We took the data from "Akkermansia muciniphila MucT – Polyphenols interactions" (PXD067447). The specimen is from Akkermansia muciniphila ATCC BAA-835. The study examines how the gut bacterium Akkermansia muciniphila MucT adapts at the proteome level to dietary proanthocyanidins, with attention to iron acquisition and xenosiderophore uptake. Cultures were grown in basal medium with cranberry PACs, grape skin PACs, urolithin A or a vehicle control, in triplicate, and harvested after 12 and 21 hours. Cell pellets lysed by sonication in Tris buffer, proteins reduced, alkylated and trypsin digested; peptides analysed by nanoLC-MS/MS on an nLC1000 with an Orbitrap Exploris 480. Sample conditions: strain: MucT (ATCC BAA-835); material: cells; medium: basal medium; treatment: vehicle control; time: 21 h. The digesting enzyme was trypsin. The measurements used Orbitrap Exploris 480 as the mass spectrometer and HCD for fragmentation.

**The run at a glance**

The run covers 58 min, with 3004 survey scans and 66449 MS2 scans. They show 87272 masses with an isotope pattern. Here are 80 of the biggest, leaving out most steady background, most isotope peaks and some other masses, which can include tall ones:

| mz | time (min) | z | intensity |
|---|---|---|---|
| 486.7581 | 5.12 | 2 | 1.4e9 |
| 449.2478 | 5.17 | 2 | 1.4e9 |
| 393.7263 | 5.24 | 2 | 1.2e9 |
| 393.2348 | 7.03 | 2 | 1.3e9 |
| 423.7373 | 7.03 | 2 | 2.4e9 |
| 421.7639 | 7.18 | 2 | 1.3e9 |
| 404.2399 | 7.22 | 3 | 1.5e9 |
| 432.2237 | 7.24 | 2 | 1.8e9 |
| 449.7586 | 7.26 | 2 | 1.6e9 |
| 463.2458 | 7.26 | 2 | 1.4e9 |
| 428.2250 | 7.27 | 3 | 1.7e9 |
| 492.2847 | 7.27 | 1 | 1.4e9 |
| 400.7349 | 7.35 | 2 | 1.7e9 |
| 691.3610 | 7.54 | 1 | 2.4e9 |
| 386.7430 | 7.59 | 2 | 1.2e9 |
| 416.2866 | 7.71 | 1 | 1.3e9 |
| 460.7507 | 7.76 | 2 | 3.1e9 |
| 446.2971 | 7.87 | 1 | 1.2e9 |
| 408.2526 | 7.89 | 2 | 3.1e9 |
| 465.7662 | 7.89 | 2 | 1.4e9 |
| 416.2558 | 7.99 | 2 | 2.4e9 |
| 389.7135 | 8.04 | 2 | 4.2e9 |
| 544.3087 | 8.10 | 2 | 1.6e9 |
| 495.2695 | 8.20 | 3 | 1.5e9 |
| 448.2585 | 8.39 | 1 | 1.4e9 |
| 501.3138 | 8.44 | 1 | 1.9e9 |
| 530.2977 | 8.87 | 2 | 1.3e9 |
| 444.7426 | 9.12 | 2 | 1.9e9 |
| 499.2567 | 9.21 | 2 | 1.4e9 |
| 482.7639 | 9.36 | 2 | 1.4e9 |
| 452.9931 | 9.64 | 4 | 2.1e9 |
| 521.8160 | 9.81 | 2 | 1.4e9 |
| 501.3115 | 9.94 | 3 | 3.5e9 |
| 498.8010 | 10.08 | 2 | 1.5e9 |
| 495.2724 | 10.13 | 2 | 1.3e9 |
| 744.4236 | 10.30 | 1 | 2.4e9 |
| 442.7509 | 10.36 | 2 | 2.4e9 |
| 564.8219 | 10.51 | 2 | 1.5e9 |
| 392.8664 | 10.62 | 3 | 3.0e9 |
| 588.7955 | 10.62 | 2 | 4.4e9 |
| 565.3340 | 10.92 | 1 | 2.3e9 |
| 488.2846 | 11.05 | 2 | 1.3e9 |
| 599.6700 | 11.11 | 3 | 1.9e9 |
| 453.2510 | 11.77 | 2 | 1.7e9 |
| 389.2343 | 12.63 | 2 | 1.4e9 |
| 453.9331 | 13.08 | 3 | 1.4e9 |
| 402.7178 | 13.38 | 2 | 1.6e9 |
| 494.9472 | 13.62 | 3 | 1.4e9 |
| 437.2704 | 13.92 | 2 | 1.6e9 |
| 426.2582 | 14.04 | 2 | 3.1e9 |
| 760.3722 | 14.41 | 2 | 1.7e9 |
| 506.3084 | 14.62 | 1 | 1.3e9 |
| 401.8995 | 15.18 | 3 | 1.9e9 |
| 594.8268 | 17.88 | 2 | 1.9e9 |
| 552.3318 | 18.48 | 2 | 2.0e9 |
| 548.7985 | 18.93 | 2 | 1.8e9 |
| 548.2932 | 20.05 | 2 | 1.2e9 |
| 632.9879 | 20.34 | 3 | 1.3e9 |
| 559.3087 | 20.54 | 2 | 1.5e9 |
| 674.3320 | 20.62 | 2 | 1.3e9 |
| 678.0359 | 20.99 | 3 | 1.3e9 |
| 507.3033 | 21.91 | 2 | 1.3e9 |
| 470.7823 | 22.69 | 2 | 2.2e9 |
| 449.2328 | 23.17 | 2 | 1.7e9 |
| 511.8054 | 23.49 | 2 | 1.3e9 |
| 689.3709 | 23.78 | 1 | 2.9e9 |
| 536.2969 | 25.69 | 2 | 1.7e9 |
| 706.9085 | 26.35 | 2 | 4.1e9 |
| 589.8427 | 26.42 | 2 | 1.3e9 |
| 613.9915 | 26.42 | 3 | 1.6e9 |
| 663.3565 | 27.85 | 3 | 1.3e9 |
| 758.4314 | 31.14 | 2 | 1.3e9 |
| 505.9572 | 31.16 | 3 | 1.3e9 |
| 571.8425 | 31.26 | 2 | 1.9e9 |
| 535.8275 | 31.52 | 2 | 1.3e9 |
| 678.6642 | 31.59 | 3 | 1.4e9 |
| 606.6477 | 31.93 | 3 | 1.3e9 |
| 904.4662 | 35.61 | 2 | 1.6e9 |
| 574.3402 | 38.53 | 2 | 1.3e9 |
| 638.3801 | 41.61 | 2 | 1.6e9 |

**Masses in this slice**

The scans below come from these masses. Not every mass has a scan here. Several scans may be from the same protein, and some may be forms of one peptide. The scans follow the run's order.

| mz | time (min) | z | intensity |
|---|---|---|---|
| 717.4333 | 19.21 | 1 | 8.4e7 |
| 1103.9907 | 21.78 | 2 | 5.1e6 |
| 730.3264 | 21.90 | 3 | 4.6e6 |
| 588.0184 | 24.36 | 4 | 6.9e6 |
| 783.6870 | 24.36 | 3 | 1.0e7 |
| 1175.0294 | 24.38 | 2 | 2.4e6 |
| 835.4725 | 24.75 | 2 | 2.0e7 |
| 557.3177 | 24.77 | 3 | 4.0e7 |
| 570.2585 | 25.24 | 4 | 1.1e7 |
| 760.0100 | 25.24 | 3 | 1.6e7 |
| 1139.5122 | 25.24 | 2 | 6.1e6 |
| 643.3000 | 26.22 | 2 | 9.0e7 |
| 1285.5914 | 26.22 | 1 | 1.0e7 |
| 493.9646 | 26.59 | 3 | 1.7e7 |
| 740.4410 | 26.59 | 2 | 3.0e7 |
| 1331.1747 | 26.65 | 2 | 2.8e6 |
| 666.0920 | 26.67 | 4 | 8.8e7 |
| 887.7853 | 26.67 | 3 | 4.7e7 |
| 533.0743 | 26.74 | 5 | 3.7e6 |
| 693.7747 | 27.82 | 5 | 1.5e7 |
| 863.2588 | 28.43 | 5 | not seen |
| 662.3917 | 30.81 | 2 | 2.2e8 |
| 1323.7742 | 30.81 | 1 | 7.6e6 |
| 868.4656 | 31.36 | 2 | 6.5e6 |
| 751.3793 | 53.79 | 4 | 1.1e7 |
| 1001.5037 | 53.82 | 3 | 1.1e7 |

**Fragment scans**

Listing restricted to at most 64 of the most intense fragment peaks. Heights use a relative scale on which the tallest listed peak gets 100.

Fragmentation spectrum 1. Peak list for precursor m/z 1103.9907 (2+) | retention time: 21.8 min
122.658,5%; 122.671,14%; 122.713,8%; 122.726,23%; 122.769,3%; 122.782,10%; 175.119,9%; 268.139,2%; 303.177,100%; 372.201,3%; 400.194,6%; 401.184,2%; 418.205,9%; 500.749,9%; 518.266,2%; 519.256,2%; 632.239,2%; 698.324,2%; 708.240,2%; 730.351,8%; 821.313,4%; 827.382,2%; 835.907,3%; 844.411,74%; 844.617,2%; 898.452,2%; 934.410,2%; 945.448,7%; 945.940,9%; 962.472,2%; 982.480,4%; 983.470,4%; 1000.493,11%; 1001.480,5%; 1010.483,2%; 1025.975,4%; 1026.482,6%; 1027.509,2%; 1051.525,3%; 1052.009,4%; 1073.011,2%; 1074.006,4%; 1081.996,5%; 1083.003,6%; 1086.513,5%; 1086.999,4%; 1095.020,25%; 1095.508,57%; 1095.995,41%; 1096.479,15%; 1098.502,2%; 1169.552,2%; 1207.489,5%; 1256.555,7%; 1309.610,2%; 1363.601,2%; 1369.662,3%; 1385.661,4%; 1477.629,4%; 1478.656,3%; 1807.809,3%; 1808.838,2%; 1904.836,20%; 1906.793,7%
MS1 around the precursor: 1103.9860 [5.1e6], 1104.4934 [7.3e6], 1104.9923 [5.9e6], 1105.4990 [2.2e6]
Ion assignments:
- y1 +R, 175.119
- y3 +GA, 303.177
- y4 +N[Deamidated], 418.205
- y5 +T, 519.256
- y7 +PN, 730.351
- y9 +RN, 1000.493
- y16^2, 844.411
- y18^2 +SD, 945.448
- b7, 708.240
- b8 +L, 821.313
- b9 +I, 934.410
- b12 +SAD, 1207.489
- b13 +R, 1363.601
- b14 +N, 1477.629
- b18, 1904.836
- y4-H2O, 400.194
- y4-NH3, 401.184
- y9-H2O, 982.480
- y9-NH3, 983.470
- y10-NH3, 1098.502
- y11-NH3, 1169.552
- y12-NH3, 1256.555
- y13-NH3, 1369.662
- y16-NH3^2, 835.907
Candidate peptides:
1) MGESDGMLISADRNPNTN[Deamidated]GAR [0.99]
Protein: NADH-quinone oxidoreductase subunit L (CXT95_03730, A0A2N8IF37)

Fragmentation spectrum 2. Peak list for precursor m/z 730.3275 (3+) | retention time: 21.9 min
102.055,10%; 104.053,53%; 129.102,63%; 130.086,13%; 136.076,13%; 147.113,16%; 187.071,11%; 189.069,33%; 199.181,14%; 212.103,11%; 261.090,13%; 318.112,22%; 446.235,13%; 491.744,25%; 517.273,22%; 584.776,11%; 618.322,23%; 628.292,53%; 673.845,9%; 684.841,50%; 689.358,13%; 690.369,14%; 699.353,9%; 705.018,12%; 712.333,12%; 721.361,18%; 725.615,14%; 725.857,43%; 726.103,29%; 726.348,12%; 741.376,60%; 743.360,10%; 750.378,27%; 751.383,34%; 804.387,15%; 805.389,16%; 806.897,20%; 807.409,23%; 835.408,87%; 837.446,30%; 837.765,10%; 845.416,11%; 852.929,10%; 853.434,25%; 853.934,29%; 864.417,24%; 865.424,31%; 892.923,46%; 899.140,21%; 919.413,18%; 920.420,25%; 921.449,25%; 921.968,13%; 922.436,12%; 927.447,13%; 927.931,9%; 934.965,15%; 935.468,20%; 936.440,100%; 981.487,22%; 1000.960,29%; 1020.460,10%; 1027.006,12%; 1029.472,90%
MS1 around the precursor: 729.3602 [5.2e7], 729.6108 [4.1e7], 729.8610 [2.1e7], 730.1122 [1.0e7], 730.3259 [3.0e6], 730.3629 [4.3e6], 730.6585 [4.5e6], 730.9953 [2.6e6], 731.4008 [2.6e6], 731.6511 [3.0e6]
Ion assignments:
- y7, 712.333
- y9^2 +RN, 491.744
- y11^2 +AD, 584.776
- y12^2 +S, 628.292
- y13^2 +I, 684.841
- y14^2 +L, 741.376
- y15^2 +M, 806.897
- y16^2 +G, 835.408
- y17^2 +D, 892.923
- y18^2 +S, 936.440
- y19^2 +E, 1000.960
- y20^2 +G, 1029.472
- b2 +MG, 189.069
- b3 +E, 318.112
- y18-NH3^2, 927.931
- y20-H2O^2, 1020.460
- int. GE, 187.071
- int. NP, 212.103
- imm(E), 102.055
- imm(M), 104.053
Candidate peptides:
1) MGESDGMLISADRNPN[Ammonia-loss]TNGAR [0.35]
2) MGESDGMLISADRNPNTN[Ammonia-loss]GAR [0.35]
Protein: NADH-quinone oxidoreductase subunit L (CXT95_03730, A0A2N8IF37), if the peptide is right

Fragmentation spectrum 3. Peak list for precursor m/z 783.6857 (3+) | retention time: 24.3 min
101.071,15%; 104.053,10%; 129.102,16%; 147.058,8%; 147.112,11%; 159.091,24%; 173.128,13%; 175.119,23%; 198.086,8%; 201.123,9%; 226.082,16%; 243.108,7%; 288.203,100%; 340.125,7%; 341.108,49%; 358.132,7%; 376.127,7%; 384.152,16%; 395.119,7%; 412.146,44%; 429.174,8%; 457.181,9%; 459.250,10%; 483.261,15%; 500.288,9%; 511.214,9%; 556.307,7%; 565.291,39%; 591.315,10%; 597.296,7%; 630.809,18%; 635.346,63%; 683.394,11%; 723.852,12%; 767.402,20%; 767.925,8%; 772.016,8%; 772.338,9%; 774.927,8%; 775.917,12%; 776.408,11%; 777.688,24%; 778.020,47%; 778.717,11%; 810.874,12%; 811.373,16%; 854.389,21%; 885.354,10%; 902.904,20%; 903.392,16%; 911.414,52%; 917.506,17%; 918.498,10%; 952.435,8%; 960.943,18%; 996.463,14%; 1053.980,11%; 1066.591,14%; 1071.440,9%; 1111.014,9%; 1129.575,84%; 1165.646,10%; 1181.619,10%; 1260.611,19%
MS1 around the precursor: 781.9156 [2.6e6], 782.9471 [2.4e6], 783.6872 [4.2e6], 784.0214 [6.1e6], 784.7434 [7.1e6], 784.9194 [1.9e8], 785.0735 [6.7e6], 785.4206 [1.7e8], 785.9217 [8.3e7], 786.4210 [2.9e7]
Ion assignments:
- y1 +K, 147.112
- y7, 917.506
- y7^2, 459.250
- y9 +PD, 1129.575
- y9^2, 565.291
- y10 +M, 1260.611
- y10^2, 630.809
- y11^2 +W, 723.852
- y12^2 +C[Propionamide], 810.874
- y13^2 +S, 854.389
- y14^2 +N, 911.414
- y15^2 +V, 960.943
- y16^2 +A, 996.463
- y17^2 +D, 1053.980
- b2 +QN, 243.108
- b3 +D, 358.132
- b4 +A, 429.174
- y1-H2O, 129.102
- y14-NH3^2, 902.904
- y15-NH3^2, 952.435
- b2-NH3, 226.082
- b3-H2O, 340.125
- b3-NH3, 341.108
- b4-NH3, 412.146
- b5-NH3, 511.214
- b8-H2O, 885.354
- b9-H2O, 1071.440
- a1, 101.071
- prec-H2O^3, 777.688
- prec-NH3^3, 778.020
- int. NSC[Propionamide], 376.127
- imm(M), 104.053
- imm(W), 159.091
- y12^2+i, 811.373
Candidate peptides:
1) QNDAVNSC[Propionamide]WMPDSHRLNYK [0.90]
Protein: NADH-quinone oxidoreductase subunit L (CXT95_03730, A0A2N8IF37)

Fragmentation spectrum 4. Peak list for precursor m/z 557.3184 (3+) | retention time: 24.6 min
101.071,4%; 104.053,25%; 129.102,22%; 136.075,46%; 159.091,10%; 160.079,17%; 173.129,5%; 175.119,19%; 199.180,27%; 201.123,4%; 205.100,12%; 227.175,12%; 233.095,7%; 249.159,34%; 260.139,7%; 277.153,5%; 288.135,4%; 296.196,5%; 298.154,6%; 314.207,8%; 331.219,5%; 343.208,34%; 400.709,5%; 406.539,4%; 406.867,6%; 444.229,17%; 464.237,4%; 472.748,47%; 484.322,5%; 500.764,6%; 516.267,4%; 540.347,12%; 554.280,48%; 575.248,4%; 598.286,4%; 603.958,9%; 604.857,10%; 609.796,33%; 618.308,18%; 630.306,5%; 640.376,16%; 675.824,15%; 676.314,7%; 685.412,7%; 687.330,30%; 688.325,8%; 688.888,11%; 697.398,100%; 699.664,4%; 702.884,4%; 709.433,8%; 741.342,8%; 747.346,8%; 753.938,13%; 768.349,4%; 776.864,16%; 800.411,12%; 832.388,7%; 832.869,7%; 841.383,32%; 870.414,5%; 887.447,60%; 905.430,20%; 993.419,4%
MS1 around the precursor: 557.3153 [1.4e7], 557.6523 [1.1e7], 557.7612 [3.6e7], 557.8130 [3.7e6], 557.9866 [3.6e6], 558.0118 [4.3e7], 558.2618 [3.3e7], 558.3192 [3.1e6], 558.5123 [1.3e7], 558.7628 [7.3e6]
Ion assignments:
- y1 +R, 175.119
- y4 +PVI, 484.322
- y6 +PQ, 709.433
- y10^2, 604.857
- y11^2 +A, 640.376
- y12^2 +N, 697.398
- y13^2 +I, 753.938
- b2 +YI, 277.153
- y12-NH3^2, 688.888
- b8-NH3^2, 472.748
- a2, 249.159
- imm(Q), 101.071
- imm(Y), 136.075
Candidate peptides:
1) YINAETRIPQPVIR [0.99]
Protein: NADH-quinone oxidoreductase subunit L (CXT95_03730, A0A2N8IF37)
Likely interfering peptide: MTWKEAMDQYGSDKPERR (4+), giving b2 233.095, y2 331.219, b5 676.314, y5 685.412, b6 747.346, b8 993.419

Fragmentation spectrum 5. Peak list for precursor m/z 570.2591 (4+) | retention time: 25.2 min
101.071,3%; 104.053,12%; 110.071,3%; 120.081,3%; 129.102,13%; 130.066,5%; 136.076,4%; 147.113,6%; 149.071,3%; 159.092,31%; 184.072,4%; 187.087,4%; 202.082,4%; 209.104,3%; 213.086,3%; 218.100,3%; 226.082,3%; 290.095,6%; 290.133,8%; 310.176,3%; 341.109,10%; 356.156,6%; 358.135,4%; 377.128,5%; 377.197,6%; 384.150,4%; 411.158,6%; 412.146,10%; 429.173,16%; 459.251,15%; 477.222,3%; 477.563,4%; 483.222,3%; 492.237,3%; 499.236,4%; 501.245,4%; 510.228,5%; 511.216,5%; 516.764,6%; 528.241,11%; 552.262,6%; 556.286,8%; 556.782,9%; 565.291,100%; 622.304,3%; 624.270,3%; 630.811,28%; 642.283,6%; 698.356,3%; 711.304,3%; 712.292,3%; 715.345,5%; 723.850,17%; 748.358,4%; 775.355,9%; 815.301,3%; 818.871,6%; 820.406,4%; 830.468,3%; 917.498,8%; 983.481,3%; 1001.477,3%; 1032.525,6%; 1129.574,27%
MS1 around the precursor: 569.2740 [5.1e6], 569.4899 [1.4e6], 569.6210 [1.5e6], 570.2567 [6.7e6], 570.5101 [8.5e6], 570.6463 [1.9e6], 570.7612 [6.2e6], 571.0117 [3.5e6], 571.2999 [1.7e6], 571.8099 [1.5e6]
Relative to scan 3, the neutral mass is about 71.03 Da lighter. Shared peaks include that scan's b4, y1, y7, y7^2, y9, y9^2, y10^2 and y11^2. Shifted by that mass, divided by the ion's charge: scan 3's y12^2 to 775.355, y13^2 to 818.871.
Ion assignments:
- y1 +K, 147.113
- y2 +Y, 310.176
- y6, 830.468
- y7 +S, 917.498
- y7^2, 459.251
- y8 +D, 1032.525
- y8^2, 516.764
- y9 +P, 1129.574
- y9^2, 565.291
- y9^3, 377.197
- y10^2 +M, 630.811
- y11^2 +W, 723.850
- y12^2 +C, 775.355
- y13^2 +S, 818.871
- b3 +QND, 358.135
- b4 +A, 429.173
- b5 +V, 528.241
- b6 +N, 642.283
- b18^3, 711.304
- y1-H2O, 129.102
- y9-H2O^2, 556.286
- y9-NH3^2, 556.782
- y10-NH3^2, 622.304
- b2-NH3, 226.082
- b3-NH3, 341.109
- b4-H2O, 411.158
- b4-NH3, 412.146
- b5-H2O, 510.228
- b5-NH3, 511.216
- b6-H2O, 624.270
- b7-NH3, 712.292
- b8-NH3, 815.301
- a1, 101.071
- int. NS-H2O, 184.072
- int. NS, 202.082
- int. PD, 213.086
- int. CW, 290.095
- int. SCW, 377.128
- imm(M), 104.053
- imm(H), 110.071
- imm(Y), 136.076
- imm(W), 159.092
Candidate peptides:
1) QNDAVNSCWMPDSHRLNYK [0.99]
Protein: NADH-quinone oxidoreductase subunit L (CXT95_03730, A0A2N8IF37)

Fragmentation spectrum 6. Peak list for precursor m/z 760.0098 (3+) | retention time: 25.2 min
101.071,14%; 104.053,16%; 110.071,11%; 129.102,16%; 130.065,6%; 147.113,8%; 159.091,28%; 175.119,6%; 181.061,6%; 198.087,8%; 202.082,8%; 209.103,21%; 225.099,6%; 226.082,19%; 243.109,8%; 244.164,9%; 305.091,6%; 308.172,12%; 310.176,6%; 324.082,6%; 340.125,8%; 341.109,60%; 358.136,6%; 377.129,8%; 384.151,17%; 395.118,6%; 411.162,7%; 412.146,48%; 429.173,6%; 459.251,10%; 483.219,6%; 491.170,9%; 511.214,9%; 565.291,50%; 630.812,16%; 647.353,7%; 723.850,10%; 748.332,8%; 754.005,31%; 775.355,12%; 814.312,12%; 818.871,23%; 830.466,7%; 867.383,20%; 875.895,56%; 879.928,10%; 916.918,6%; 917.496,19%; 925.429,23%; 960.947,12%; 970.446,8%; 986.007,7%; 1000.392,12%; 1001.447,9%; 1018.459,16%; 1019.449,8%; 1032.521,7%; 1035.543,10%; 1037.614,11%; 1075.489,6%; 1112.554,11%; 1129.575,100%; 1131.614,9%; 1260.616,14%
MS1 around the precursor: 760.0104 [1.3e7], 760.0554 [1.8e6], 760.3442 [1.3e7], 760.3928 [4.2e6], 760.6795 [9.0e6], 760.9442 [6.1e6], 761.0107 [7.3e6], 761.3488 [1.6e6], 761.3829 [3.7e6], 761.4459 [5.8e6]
Same neutral mass as scan 5, in a different charge state and at about the same time. Recurring here: that scan's y7^2, y8, y9, y9^2, y10^2, y11^2, y12^2 and y13^2.
Ion assignments:
- y1 +K, 147.113
- y2 +Y, 310.176
- y6, 830.466
- y7 +S, 917.496
- y7^2, 459.251
- y8 +D, 1032.521
- y9 +P, 1129.575
- y9^2, 565.291
- y10 +M, 1260.616
- y10^2, 630.812
- y11^2 +W, 723.850
- y12^2 +C, 775.355
- y13^2 +S, 818.871
- y14^2 +N, 875.895
- y15^2 +V, 925.429
- y16^2 +A, 960.947
- y17^2 +D, 1018.459
- y18^2 +N, 1075.489
- b2 +QN, 243.109
- b3 +D, 358.136
- b4 +A, 429.173
- y1-H2O, 129.102
- y9-NH3, 1112.554
- y14-NH3^2, 867.383
- y15-NH3^2, 916.918
- b2-H2O, 225.099
- b2-NH3, 226.082
- b3-H2O, 340.125
- b3-NH3, 341.109
- b4-H2O, 411.162
- b4-NH3, 412.146
- b5-NH3, 511.214
- b8-H2O, 814.312
- b9-H2O, 1000.392
- a1, 101.071
- prec-H2O^3, 754.005
- int. NS, 202.082
- int. NSC, 305.091
- int. SCW, 377.129
- int. NSCW, 491.170
- imm(M), 104.053
- imm(H), 110.071
- imm(W), 159.091
Candidate peptides:
1) QNDAVNSCWMPDSHRLNYK [0.99]
Protein: NADH-quinone oxidoreductase subunit L (CXT95_03730, A0A2N8IF37)

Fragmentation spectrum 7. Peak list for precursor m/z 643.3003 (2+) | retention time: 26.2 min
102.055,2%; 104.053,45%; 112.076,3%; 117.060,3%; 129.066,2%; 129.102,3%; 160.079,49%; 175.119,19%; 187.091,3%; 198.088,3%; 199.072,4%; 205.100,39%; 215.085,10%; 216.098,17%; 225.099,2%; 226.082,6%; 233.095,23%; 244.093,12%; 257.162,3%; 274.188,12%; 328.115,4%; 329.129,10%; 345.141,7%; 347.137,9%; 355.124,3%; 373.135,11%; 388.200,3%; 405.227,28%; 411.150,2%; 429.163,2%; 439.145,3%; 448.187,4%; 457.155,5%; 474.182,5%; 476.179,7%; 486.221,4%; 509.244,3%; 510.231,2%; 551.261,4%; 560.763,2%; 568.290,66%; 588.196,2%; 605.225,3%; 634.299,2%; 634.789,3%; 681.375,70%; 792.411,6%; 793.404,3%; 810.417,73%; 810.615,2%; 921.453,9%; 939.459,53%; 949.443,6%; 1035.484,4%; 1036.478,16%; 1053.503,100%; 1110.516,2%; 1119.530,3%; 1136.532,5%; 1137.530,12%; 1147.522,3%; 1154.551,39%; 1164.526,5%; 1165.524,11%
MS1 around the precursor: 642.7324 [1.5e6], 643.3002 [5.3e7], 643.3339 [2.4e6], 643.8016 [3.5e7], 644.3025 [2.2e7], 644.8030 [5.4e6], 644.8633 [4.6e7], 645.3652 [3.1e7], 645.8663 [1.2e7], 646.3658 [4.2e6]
Ion assignments:
- y1 +R, 175.119
- y2 +V, 274.188
- y3 +M, 405.227
- y4 +Y, 568.290
- y5 +L, 681.375
- y6 +E, 810.417
- y7 +E, 939.459
- y8 +N, 1053.503
- y9 +T, 1154.551
- b2 +MT, 233.095
- b3 +N, 347.137
- b4 +E, 476.179
- b5 +E, 605.225
- y2-NH3, 257.162
- y3-NH3, 388.200
- y4-NH3, 551.261
- y6-H2O, 792.411
- y7-H2O, 921.453
- y8-H2O, 1035.484
- y8-NH3, 1036.478
- y9-H2O, 1136.532
- y9-NH3, 1137.530
- b2-H2O, 215.085
- b3-H2O, 329.129
- b5-NH3, 588.196
- a2, 205.100
- a4, 448.187
- prec-H2O^2, 634.299
- prec-NH3^2, 634.789
- int. TN-H2O, 198.088
- int. TN, 216.098
- int. NE-H2O, 226.082
- int. NE, 244.093
- int. TNE, 345.141
- int. NEE-H2O, 355.124
- int. NEE, 373.135
- int. TNEE, 474.182
- int. NEEL, 486.221
- imm(E), 102.055
- imm(M), 104.053
Candidate peptides:
1) MTNEELYMVR [0.99]
Protein: NADH-quinone oxidoreductase subunit L (CXT95_03730, A0A2N8IF37)

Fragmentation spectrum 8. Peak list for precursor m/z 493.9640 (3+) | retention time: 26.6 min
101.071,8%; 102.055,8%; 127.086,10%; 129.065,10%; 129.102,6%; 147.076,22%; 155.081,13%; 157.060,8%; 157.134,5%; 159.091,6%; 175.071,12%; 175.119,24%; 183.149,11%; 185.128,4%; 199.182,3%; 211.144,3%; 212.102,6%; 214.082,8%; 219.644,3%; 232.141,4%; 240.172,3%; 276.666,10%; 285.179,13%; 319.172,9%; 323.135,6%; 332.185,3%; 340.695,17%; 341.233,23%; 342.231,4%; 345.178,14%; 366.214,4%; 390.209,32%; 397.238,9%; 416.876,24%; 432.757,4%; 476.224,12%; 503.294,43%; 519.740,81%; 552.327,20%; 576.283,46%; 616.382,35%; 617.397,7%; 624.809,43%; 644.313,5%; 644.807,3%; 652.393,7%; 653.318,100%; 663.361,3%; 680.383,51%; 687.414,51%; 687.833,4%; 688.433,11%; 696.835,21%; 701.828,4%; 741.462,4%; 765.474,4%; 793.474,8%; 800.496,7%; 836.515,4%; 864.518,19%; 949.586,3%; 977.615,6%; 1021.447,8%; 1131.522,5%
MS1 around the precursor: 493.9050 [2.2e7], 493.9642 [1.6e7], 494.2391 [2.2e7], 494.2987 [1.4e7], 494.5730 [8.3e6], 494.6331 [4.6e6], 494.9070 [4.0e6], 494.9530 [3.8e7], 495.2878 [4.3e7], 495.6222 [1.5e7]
Ion assignments:
- y1 +R, 175.119
- y2 +G, 232.141
- y3 +S, 319.172
- y4 +A, 390.209
- y5 +I, 503.294
- y6 +I, 616.382
- y7 +A, 687.414
- y8 +L, 800.496
- b3 +RIA, 341.233
- b4^2 +P, 219.644
- b5 +N, 552.327
- b5^2, 276.666
- b6 +Q, 680.383
- b6^2, 340.695
- b7 +L, 793.474
- b7^2, 397.238
- b8^2 +A, 432.757
- b2-NH3^2, 127.086
- b6-NH3, 663.361
- b6-NH3^2, 332.185
- a6, 652.393
- a7, 765.474
- int. IA-CO, 157.134
- int. IA, 185.128
- int. PN, 212.102
- imm(Q), 101.071
Candidate peptides:
1) RIAPNQLAIIASGR [0.99]
Protein: NADH-quinone oxidoreductase subunit L (CXT95_03730, A0A2N8IF37)

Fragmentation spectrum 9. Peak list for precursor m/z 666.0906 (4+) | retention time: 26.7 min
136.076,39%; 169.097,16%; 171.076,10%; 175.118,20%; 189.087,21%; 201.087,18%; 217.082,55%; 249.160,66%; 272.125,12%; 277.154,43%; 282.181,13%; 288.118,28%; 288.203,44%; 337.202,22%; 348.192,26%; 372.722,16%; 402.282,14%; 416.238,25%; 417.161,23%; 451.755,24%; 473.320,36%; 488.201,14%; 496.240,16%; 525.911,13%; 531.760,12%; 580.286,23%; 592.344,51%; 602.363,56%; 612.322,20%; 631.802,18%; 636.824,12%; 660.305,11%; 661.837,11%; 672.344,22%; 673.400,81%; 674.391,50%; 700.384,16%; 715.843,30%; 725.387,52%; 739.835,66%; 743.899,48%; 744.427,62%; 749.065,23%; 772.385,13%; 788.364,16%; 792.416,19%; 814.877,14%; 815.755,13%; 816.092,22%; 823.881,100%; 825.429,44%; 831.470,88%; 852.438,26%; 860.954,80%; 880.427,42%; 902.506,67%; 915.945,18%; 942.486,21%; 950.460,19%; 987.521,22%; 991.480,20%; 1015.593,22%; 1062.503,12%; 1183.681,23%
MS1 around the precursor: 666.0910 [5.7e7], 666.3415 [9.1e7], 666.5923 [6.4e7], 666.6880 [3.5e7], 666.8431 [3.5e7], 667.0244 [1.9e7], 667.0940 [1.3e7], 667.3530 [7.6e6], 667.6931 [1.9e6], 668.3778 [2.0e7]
Ion assignments:
- y1 +R, 175.118
- y3 +VK, 402.282
- y4 +A, 473.320
- y5 +E, 602.363
- y6 +A, 673.400
- y6^2, 337.202
- y7 +A, 744.427
- y7^2, 372.722
- y8 +S, 831.470
- y8^2, 416.238
- y9 +A, 902.506
- y9^2, 451.755
- y10 +L, 1015.593
- y12 +PA, 1183.681
- y12^2, 592.344
- y20^3, 725.387
- y21^3 +A, 749.065
- y23^3 +AE, 815.755
- b2 +TD, 217.082
- b3 +A, 288.118
- b4 +E, 417.161
- b5 +A, 488.201
- b10, 1062.503
- b13^2 +TWE, 739.835
- b14^2 +P, 788.364
- b14^3, 525.911
- b15^2 +A, 823.881
- b16^2 +L, 880.427
- b17^2 +A, 915.945
- b15-H2O^2, 814.877
- b18-H2O^2, 950.460
- a2, 189.087
- prec-NH3^4, 661.837
- int. AP, 169.097
- int. AE, 201.087
- int. AEA, 272.125
- int. PAL, 282.181
- y23^3+i, 816.092
Candidate peptides:
1) TDAEAPHRPSTWEPALASAAEAVKR [0.99]
Protein: NADH-quinone oxidoreductase subunit L (CXT95_03730, A0A2N8IF37)

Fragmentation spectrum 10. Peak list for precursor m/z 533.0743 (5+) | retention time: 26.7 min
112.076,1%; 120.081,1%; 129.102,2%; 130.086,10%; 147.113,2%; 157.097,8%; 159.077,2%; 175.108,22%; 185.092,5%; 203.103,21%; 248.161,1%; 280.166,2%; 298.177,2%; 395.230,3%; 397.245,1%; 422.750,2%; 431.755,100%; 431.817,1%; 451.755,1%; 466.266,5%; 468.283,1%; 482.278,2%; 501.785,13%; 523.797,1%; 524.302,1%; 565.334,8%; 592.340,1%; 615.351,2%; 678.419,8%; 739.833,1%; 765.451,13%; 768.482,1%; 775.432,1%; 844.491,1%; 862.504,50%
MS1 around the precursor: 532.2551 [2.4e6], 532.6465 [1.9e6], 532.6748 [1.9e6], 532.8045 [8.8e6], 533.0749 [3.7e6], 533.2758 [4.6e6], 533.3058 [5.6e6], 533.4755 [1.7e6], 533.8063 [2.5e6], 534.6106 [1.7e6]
The same neutral mass as scan 9, at another charge and at about the same time. The peaks in common include that scan's b13^2, y9^2 and y12^2.
Ion assignments:
- y9^2, 451.755
- y12^2 +PAL, 592.340
- y12^3, 395.230
- b13^2, 739.833
Candidate peptides:
1) TDAEAPHRPSTWEPALASAAEAVKR [0.60]
Protein: NADH-quinone oxidoreductase subunit L (CXT95_03730, A0A2N8IF37), if the peptide is right
Likely interfering peptide: TTPSIVAFTK (2+), giving y1 147.113, b2 203.103, y2 248.161, y4 466.266, y5 565.334, y6 678.419, y7 765.451, y8 862.504

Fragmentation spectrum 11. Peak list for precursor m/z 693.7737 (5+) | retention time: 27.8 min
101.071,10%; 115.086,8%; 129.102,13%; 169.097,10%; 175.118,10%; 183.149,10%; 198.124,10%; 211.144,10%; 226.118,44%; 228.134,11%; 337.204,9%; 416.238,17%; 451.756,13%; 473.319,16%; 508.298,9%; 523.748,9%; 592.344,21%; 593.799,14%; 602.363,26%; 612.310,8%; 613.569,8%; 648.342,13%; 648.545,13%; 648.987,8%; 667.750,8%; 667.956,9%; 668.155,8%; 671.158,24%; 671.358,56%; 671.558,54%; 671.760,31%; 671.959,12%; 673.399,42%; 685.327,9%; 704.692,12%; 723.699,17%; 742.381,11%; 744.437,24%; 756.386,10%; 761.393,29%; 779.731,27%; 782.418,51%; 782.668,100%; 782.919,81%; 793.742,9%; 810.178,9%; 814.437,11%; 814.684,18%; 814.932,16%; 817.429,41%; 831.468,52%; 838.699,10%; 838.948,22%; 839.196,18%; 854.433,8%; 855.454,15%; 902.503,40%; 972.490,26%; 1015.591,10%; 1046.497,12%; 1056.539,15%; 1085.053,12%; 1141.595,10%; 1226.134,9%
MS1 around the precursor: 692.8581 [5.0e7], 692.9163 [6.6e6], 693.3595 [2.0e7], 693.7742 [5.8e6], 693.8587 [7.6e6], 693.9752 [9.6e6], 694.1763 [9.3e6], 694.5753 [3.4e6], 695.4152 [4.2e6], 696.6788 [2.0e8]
Relative to scan 9, the neutral mass is about 803.50 Da heavier. Recurring here: scan 9's y6^2, y7, y8, y8^2, y9, y9^2, y10 and y12^2. Moved by the same mass, divided by the ion's charge: scan 9's b13^2 to 1141.595 (b20^2 here), b14^3 to 793.742 (b21^3 here).
Ion assignments:
- y1 +R, 175.118
- y4 +AVK, 473.319
- y5 +E, 602.363
- y6 +A, 673.399
- y6^2, 337.204
- y7 +A, 744.437
- y8 +S, 831.468
- y8^2, 416.238
- y9 +A, 902.503
- y9^2, 451.756
- y10 +L, 1015.591
- y10^2, 508.298
- y12^2 +PA, 592.344
- y31^5, 671.158
- b2 +IP, 211.144
- b20^2, 1141.595
- b20^3, 761.393
- b21^3 +P, 793.742
- b22^3 +A, 817.429
- y8-NH3, 814.437
- a2, 183.149
- imm(Q), 101.071
- y31^5+i, 671.358
- y31^5+2i, 671.558
- y31^5+3i, 671.760
Candidate peptides:
1) IPQPVIRTDAEAPHRPSTWEPALASAAEAVKR [0.90]
Protein: NADH-quinone oxidoreductase subunit L (CXT95_03730, A0A2N8IF37)

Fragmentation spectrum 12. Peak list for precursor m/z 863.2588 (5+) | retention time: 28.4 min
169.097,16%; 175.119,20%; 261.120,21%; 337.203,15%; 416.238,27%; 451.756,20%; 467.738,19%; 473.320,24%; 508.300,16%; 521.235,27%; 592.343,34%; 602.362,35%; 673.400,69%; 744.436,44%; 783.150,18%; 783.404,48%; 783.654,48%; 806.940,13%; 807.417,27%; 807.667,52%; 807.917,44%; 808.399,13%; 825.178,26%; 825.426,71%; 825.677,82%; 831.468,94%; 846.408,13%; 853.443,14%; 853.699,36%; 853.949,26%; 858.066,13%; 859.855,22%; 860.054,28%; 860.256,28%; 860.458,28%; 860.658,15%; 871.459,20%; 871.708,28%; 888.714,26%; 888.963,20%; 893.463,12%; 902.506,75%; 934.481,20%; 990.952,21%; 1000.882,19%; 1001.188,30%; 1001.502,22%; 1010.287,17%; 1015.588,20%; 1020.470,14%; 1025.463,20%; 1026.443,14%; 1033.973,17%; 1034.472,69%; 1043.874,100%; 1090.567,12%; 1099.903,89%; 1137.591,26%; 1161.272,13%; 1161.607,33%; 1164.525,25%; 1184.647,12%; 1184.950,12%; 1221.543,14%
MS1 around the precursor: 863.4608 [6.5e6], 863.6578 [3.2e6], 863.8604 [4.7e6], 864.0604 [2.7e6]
Against scan 11, this peptide measures about 847.43 Da heavier. Recurring here: that scan's y7, y8, y8^2, y9, y9^2, y10, y10^2 and y12^2. Shifted by that mass, divided by the ion's charge: that scan's b20^3 to 1043.874 (b27^3 here), b22^3 to 1099.903 (b29^3 here).
Ion assignments:
- y1 +R, 175.119
- y4 +AVK, 473.320
- y5 +E, 602.362
- y6 +A, 673.400
- y6^2, 337.203
- y7 +A, 744.436
- y8 +S, 831.468
- y8^2, 416.238
- y9 +A, 902.506
- y9^2, 451.756
- y10 +L, 1015.588
- y10^2, 508.300
- y12^2 +PA, 592.343
- b27^3, 1043.874
- b29^3 +PA, 1099.903
- b30^3 +L, 1137.591
- b31^3 +A, 1161.272
- prec-NH3^5, 859.855
- prec-NH3^5+i, 860.054
- prec-NH3^5+2i, 860.256
- prec-NH3^5+3i, 860.458
- b31^3+i, 1161.607
Candidate peptides:
1) YINAETRIPQPVIRTDAEAPHRPSTWEPALASAAEAVKR [0.60]
Protein: NADH-quinone oxidoreductase subunit L (CXT95_03730, A0A2N8IF37), if the peptide is right

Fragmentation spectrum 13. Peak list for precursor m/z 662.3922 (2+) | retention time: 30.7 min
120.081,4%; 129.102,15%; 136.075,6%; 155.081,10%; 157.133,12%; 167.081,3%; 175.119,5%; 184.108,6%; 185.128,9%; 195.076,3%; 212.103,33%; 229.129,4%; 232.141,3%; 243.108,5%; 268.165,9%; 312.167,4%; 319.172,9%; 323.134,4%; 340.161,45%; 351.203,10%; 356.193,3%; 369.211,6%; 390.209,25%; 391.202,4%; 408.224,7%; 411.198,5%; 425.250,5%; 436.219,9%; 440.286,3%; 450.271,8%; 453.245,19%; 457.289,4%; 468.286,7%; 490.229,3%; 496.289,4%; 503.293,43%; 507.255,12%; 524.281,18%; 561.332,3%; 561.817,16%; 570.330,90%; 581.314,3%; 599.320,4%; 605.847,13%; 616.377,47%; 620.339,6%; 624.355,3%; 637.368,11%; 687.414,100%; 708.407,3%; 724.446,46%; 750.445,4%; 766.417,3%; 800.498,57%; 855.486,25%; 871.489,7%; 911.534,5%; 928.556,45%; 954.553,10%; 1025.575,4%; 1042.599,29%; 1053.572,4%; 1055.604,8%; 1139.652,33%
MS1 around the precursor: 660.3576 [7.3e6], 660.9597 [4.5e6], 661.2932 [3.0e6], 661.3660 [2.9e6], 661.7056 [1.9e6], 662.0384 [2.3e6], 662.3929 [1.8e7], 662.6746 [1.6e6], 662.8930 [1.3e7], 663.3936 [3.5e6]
Compared with scan 8, this peptide measures about 156.10 Da lighter. The peaks in common include scan 8's y1, y2, y3, y4, y5, y6, y7 and y8. Shifted by that mass: that scan's b3 to 185.128 (b2 here), b6 to 524.281 (b5 here), b7 to 637.368 (b6 here).
Ion assignments:
- y1 +R, 175.119
- y2 +G, 232.141
- y3 +S, 319.172
- y4 +A, 390.209
- y5 +I, 503.293
- y6 +I, 616.377
- y7 +A, 687.414
- y8 +L, 800.498
- y9 +Q, 928.556
- y10 +N, 1042.599
- y11 +P, 1139.652
- y11^2, 570.330
- y12^2 +A, 605.847
- b2 +IA, 185.128
- b5 +PNQ, 524.281
- b6 +L, 637.368
- b7 +A, 708.407
- y9-NH3, 911.534
- y10-NH3, 1025.575
- y11-NH3^2, 561.817
- b5-NH3, 507.255
- b6-NH3, 620.339
- a2, 157.133
- a5, 496.289
- int. PN-CO, 184.108
- int. PN, 212.103
- int. NQ, 243.108
- int. PNQ, 340.161
- int. NQL, 356.193
- int. APNQ, 411.198
- int. PNQL, 453.245
Candidate peptides:
1) IAPNQLAIIASGR [0.99]
Protein: NADH-quinone oxidoreductase subunit L (CXT95_03730, A0A2N8IF37)

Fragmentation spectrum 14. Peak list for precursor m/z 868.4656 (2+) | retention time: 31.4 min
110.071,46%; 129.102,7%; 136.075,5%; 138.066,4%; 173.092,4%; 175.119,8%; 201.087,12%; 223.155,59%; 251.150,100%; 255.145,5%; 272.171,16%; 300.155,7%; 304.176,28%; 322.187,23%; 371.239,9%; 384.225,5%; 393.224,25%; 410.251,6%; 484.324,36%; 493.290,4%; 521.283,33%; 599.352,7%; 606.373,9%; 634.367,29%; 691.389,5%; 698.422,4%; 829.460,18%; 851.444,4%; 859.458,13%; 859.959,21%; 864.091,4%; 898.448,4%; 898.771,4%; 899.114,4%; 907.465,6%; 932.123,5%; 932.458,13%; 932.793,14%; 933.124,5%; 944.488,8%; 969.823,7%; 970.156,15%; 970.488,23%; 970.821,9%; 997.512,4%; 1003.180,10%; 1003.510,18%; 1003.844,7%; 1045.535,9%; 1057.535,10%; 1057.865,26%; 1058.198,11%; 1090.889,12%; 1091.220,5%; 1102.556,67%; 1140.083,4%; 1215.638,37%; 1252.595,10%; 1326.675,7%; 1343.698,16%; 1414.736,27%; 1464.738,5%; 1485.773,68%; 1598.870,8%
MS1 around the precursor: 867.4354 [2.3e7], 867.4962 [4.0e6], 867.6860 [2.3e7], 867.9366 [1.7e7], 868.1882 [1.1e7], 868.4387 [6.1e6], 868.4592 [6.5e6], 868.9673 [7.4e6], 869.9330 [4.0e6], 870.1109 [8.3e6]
Ion assignments:
- y1 +R, 175.119
- y2 +P, 272.171
- y3 +V, 371.239
- y4 +I, 484.324
- y5 +D, 599.352
- y6 +V, 698.422
- y7 +M, 829.460
- y8 +D, 944.488
- y9 +T, 1045.535
- y10 +G, 1102.556
- y11 +I, 1215.638
- y12 +Q, 1343.698
- y13 +A, 1414.736
- y14 +A, 1485.773
- y15 +L, 1598.870
- b2 +HL, 251.150
- b3 +A, 322.187
- b4 +A, 393.224
- b5 +Q, 521.283
- b6 +I, 634.367
- b7 +G, 691.389
- b9 +TD, 907.465
- b12 +MVD, 1252.595
- y2-NH3, 255.145
- y12-NH3, 1326.675
- b3-H2O, 304.176
- a2, 223.155
- a5, 493.290
- a6, 606.373
- prec-H2O^2, 859.458
- int. LAAQ, 384.225
- imm(H), 110.071
- prec-H2O^2+i, 859.959
Candidate peptides:
1) HLAAQIGTDMVDIVPR [0.99]
Protein: NADH-quinone oxidoreductase subunit L (CXT95_03730, A0A2N8IF37)

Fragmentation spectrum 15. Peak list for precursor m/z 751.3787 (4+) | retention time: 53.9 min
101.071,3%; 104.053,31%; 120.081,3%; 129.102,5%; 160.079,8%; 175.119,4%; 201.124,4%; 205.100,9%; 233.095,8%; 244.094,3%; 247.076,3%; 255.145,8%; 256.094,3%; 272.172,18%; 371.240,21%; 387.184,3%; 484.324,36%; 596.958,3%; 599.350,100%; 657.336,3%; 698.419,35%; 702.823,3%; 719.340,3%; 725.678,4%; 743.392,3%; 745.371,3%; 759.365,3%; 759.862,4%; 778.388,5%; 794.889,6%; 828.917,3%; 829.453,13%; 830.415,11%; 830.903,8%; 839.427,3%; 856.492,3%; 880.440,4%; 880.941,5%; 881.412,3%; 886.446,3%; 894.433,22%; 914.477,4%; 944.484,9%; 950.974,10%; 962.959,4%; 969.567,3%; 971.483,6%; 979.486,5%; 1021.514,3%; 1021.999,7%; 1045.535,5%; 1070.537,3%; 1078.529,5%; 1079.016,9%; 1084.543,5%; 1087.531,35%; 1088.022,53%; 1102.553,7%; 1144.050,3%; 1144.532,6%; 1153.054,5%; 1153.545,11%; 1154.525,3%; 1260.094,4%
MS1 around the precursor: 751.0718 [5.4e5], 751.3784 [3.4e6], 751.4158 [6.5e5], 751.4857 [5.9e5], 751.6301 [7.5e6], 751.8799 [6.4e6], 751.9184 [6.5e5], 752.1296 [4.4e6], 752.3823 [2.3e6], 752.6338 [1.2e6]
Compared with scan 14, the neutral mass is about 1266.57 Da heavier. The peaks in common include that scan's y3, y4, y5, y6, y7, y8, y9 and y10.
Ion assignments:
- y1 +R, 175.119
- y2 +P, 272.172
- y3 +V, 371.240
- y4 +I, 484.324
- y5 +D, 599.350
- y6 +V, 698.419
- y7 +M, 829.453
- y8 +D, 944.484
- y9 +T, 1045.535
- y10 +G, 1102.553
- y14^2, 743.392
- b2 +MT, 233.095
- b11^2, 702.823
- b12^2 +L, 759.365
- b13^2 +A, 794.889
- b15^2 +AQ, 894.433
- b16^2 +I, 950.974
- b17^2 +G, 979.486
- b19^2 +TD, 1087.531
- b22^2 +MVD, 1260.094
- y2-NH3, 255.145
- y10-H2O, 1084.543
- b19-NH3^2, 1079.016
- b20-NH3^2, 1144.532
- a2, 205.100
- int. NE, 244.094
- int. DM, 247.076
- imm(Q), 101.071
- imm(M), 104.053
- b12^2+i, 759.862
Candidate peptides:
1) MTNEELYMVRHLAAQIGTDMVDIVPR [0.99]
Protein: NADH-quinone oxidoreductase subunit L (CXT95_03730, A0A2N8IF37)

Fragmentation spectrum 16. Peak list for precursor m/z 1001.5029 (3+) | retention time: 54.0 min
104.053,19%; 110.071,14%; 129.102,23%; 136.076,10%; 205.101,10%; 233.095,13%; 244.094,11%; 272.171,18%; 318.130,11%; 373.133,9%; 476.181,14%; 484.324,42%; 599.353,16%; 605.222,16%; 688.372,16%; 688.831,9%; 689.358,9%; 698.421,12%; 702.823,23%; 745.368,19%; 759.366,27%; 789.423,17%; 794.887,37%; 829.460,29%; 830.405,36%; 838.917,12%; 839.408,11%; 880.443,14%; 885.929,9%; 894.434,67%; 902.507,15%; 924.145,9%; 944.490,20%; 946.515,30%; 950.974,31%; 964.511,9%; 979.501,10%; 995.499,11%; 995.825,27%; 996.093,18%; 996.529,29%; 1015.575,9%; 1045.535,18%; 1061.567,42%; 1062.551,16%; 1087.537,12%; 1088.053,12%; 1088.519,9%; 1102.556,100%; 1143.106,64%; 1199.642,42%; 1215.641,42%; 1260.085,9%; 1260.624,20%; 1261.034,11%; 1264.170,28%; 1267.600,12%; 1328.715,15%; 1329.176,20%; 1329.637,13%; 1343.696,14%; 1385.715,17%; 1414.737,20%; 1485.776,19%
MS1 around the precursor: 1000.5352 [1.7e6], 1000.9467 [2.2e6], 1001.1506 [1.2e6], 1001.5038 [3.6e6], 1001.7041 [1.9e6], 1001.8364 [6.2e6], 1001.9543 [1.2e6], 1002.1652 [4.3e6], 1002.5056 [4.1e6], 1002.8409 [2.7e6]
Same neutral mass as scan 15, in a different charge state and at about the same time. Recurring here: that scan's y2, y4, y5, y6, y7, y8, y9 and y10.
Ion assignments:
- y2 +PR, 272.171
- y4 +IV, 484.324
- y5 +D, 599.353
- y6 +V, 698.421
- y7 +M, 829.460
- y8 +D, 944.490
- y9 +T, 1045.535
- y10 +G, 1102.556
- y11 +I, 1215.641
- y12 +Q, 1343.696
- y13 +A, 1414.737
- y14 +A, 1485.776
- y17^2 +RHL, 946.515
- y19^2 +MV, 1061.567
- y20^2 +Y, 1143.106
- y21^2 +L, 1199.642
- y22^2 +E, 1264.170
- y24^2 +NE, 1385.715
- y24^3, 924.145
- b2 +MT, 233.095
- b4 +NE, 476.181
- b5 +E, 605.222
- b11^2, 702.823
- b12^2 +L, 759.366
- b13^2 +A, 794.887
- b14^2 +A, 830.405
- b15^2 +Q, 894.434
- b16^2 +I, 950.974
- b22^2, 1260.085
- b15-NH3^2, 885.929
- a2, 205.101
- prec-H2O^3, 995.499
- prec-NH3^3, 995.825
- int. NE, 244.094
- int. NEE, 373.133
- imm(M), 104.053
- imm(H), 110.071
- imm(Y), 136.076
Candidate peptides:
1) MTNEELYMVRHLAAQIGTDMVDIVPR [0.99]
Protein: NADH-quinone oxidoreductase subunit L (CXT95_03730, A0A2N8IF37)

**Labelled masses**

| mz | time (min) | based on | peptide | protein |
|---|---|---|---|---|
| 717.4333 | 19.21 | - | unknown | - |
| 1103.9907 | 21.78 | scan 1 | MGESDGMLISADRNPNTN[Deamidated]GAR | NADH-quinone oxidoreductase subunit L (A0A2N8IF37) |
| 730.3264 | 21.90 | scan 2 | MGESDGMLISADRNPN[Ammonia-loss]TNGAR (only a guess) | NADH-quinone oxidoreductase subunit L (A0A2N8IF37), if the peptide is right |
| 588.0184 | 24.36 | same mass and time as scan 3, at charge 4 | QNDAVNSC[Propionamide]WMPDSHRLNYK | NADH-quinone oxidoreductase subunit L (A0A2N8IF37) |
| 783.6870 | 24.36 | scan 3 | QNDAVNSC[Propionamide]WMPDSHRLNYK | NADH-quinone oxidoreductase subunit L (A0A2N8IF37) |
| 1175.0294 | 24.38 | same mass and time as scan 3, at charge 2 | QNDAVNSC[Propionamide]WMPDSHRLNYK | NADH-quinone oxidoreductase subunit L (A0A2N8IF37) |
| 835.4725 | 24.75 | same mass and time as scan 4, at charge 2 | YINAETRIPQPVIR | NADH-quinone oxidoreductase subunit L (A0A2N8IF37) |
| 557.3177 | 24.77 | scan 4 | YINAETRIPQPVIR | NADH-quinone oxidoreductase subunit L (A0A2N8IF37) |
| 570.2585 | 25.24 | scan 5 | QNDAVNSCWMPDSHRLNYK | NADH-quinone oxidoreductase subunit L (A0A2N8IF37) |
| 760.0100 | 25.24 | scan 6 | QNDAVNSCWMPDSHRLNYK | NADH-quinone oxidoreductase subunit L (A0A2N8IF37) |
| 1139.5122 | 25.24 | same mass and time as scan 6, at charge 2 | QNDAVNSCWMPDSHRLNYK | NADH-quinone oxidoreductase subunit L (A0A2N8IF37) |
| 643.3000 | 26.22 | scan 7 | MTNEELYMVR | NADH-quinone oxidoreductase subunit L (A0A2N8IF37) |
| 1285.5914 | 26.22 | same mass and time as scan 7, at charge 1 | MTNEELYMVR | NADH-quinone oxidoreductase subunit L (A0A2N8IF37) |
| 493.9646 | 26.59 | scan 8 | RIAPNQLAIIASGR | NADH-quinone oxidoreductase subunit L (A0A2N8IF37) |
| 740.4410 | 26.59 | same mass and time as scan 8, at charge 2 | RIAPNQLAIIASGR | NADH-quinone oxidoreductase subunit L (A0A2N8IF37) |
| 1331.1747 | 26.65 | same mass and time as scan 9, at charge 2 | TDAEAPHRPSTWEPALASAAEAVKR | NADH-quinone oxidoreductase subunit L (A0A2N8IF37) |
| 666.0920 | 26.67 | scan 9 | TDAEAPHRPSTWEPALASAAEAVKR | NADH-quinone oxidoreductase subunit L (A0A2N8IF37) |
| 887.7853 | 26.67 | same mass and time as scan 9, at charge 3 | TDAEAPHRPSTWEPALASAAEAVKR | NADH-quinone oxidoreductase subunit L (A0A2N8IF37) |
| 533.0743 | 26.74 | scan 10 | TDAEAPHRPSTWEPALASAAEAVKR (uncertain) | NADH-quinone oxidoreductase subunit L (A0A2N8IF37), if the peptide is right |
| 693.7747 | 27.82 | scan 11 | IPQPVIRTDAEAPHRPSTWEPALASAAEAVKR | NADH-quinone oxidoreductase subunit L (A0A2N8IF37) |
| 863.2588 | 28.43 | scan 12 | YINAETRIPQPVIRTDAEAPHRPSTWEPALASAAEAVKR (uncertain) | NADH-quinone oxidoreductase subunit L (A0A2N8IF37), if the peptide is right |
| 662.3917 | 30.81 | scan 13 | IAPNQLAIIASGR | NADH-quinone oxidoreductase subunit L (A0A2N8IF37) |
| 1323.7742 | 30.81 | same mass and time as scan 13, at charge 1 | IAPNQLAIIASGR | NADH-quinone oxidoreductase subunit L (A0A2N8IF37) |
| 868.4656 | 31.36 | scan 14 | HLAAQIGTDMVDIVPR | NADH-quinone oxidoreductase subunit L (A0A2N8IF37) |
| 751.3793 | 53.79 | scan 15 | MTNEELYMVRHLAAQIGTDMVDIVPR | NADH-quinone oxidoreductase subunit L (A0A2N8IF37) |
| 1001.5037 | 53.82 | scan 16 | MTNEELYMVRHLAAQIGTDMVDIVPR | NADH-quinone oxidoreductase subunit L (A0A2N8IF37) |

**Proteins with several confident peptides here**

- Scans 1, 3, 4, 5, 6, 7, 8, 9, 11, 13, 14, 15 and 16: 10 peptides of NADH-quinone oxidoreductase subunit L (CXT95_03730, A0A2N8IF37). These scans cover residues 287-404 of its 578 residues. Scans 2, 10 and 12 may belong here too.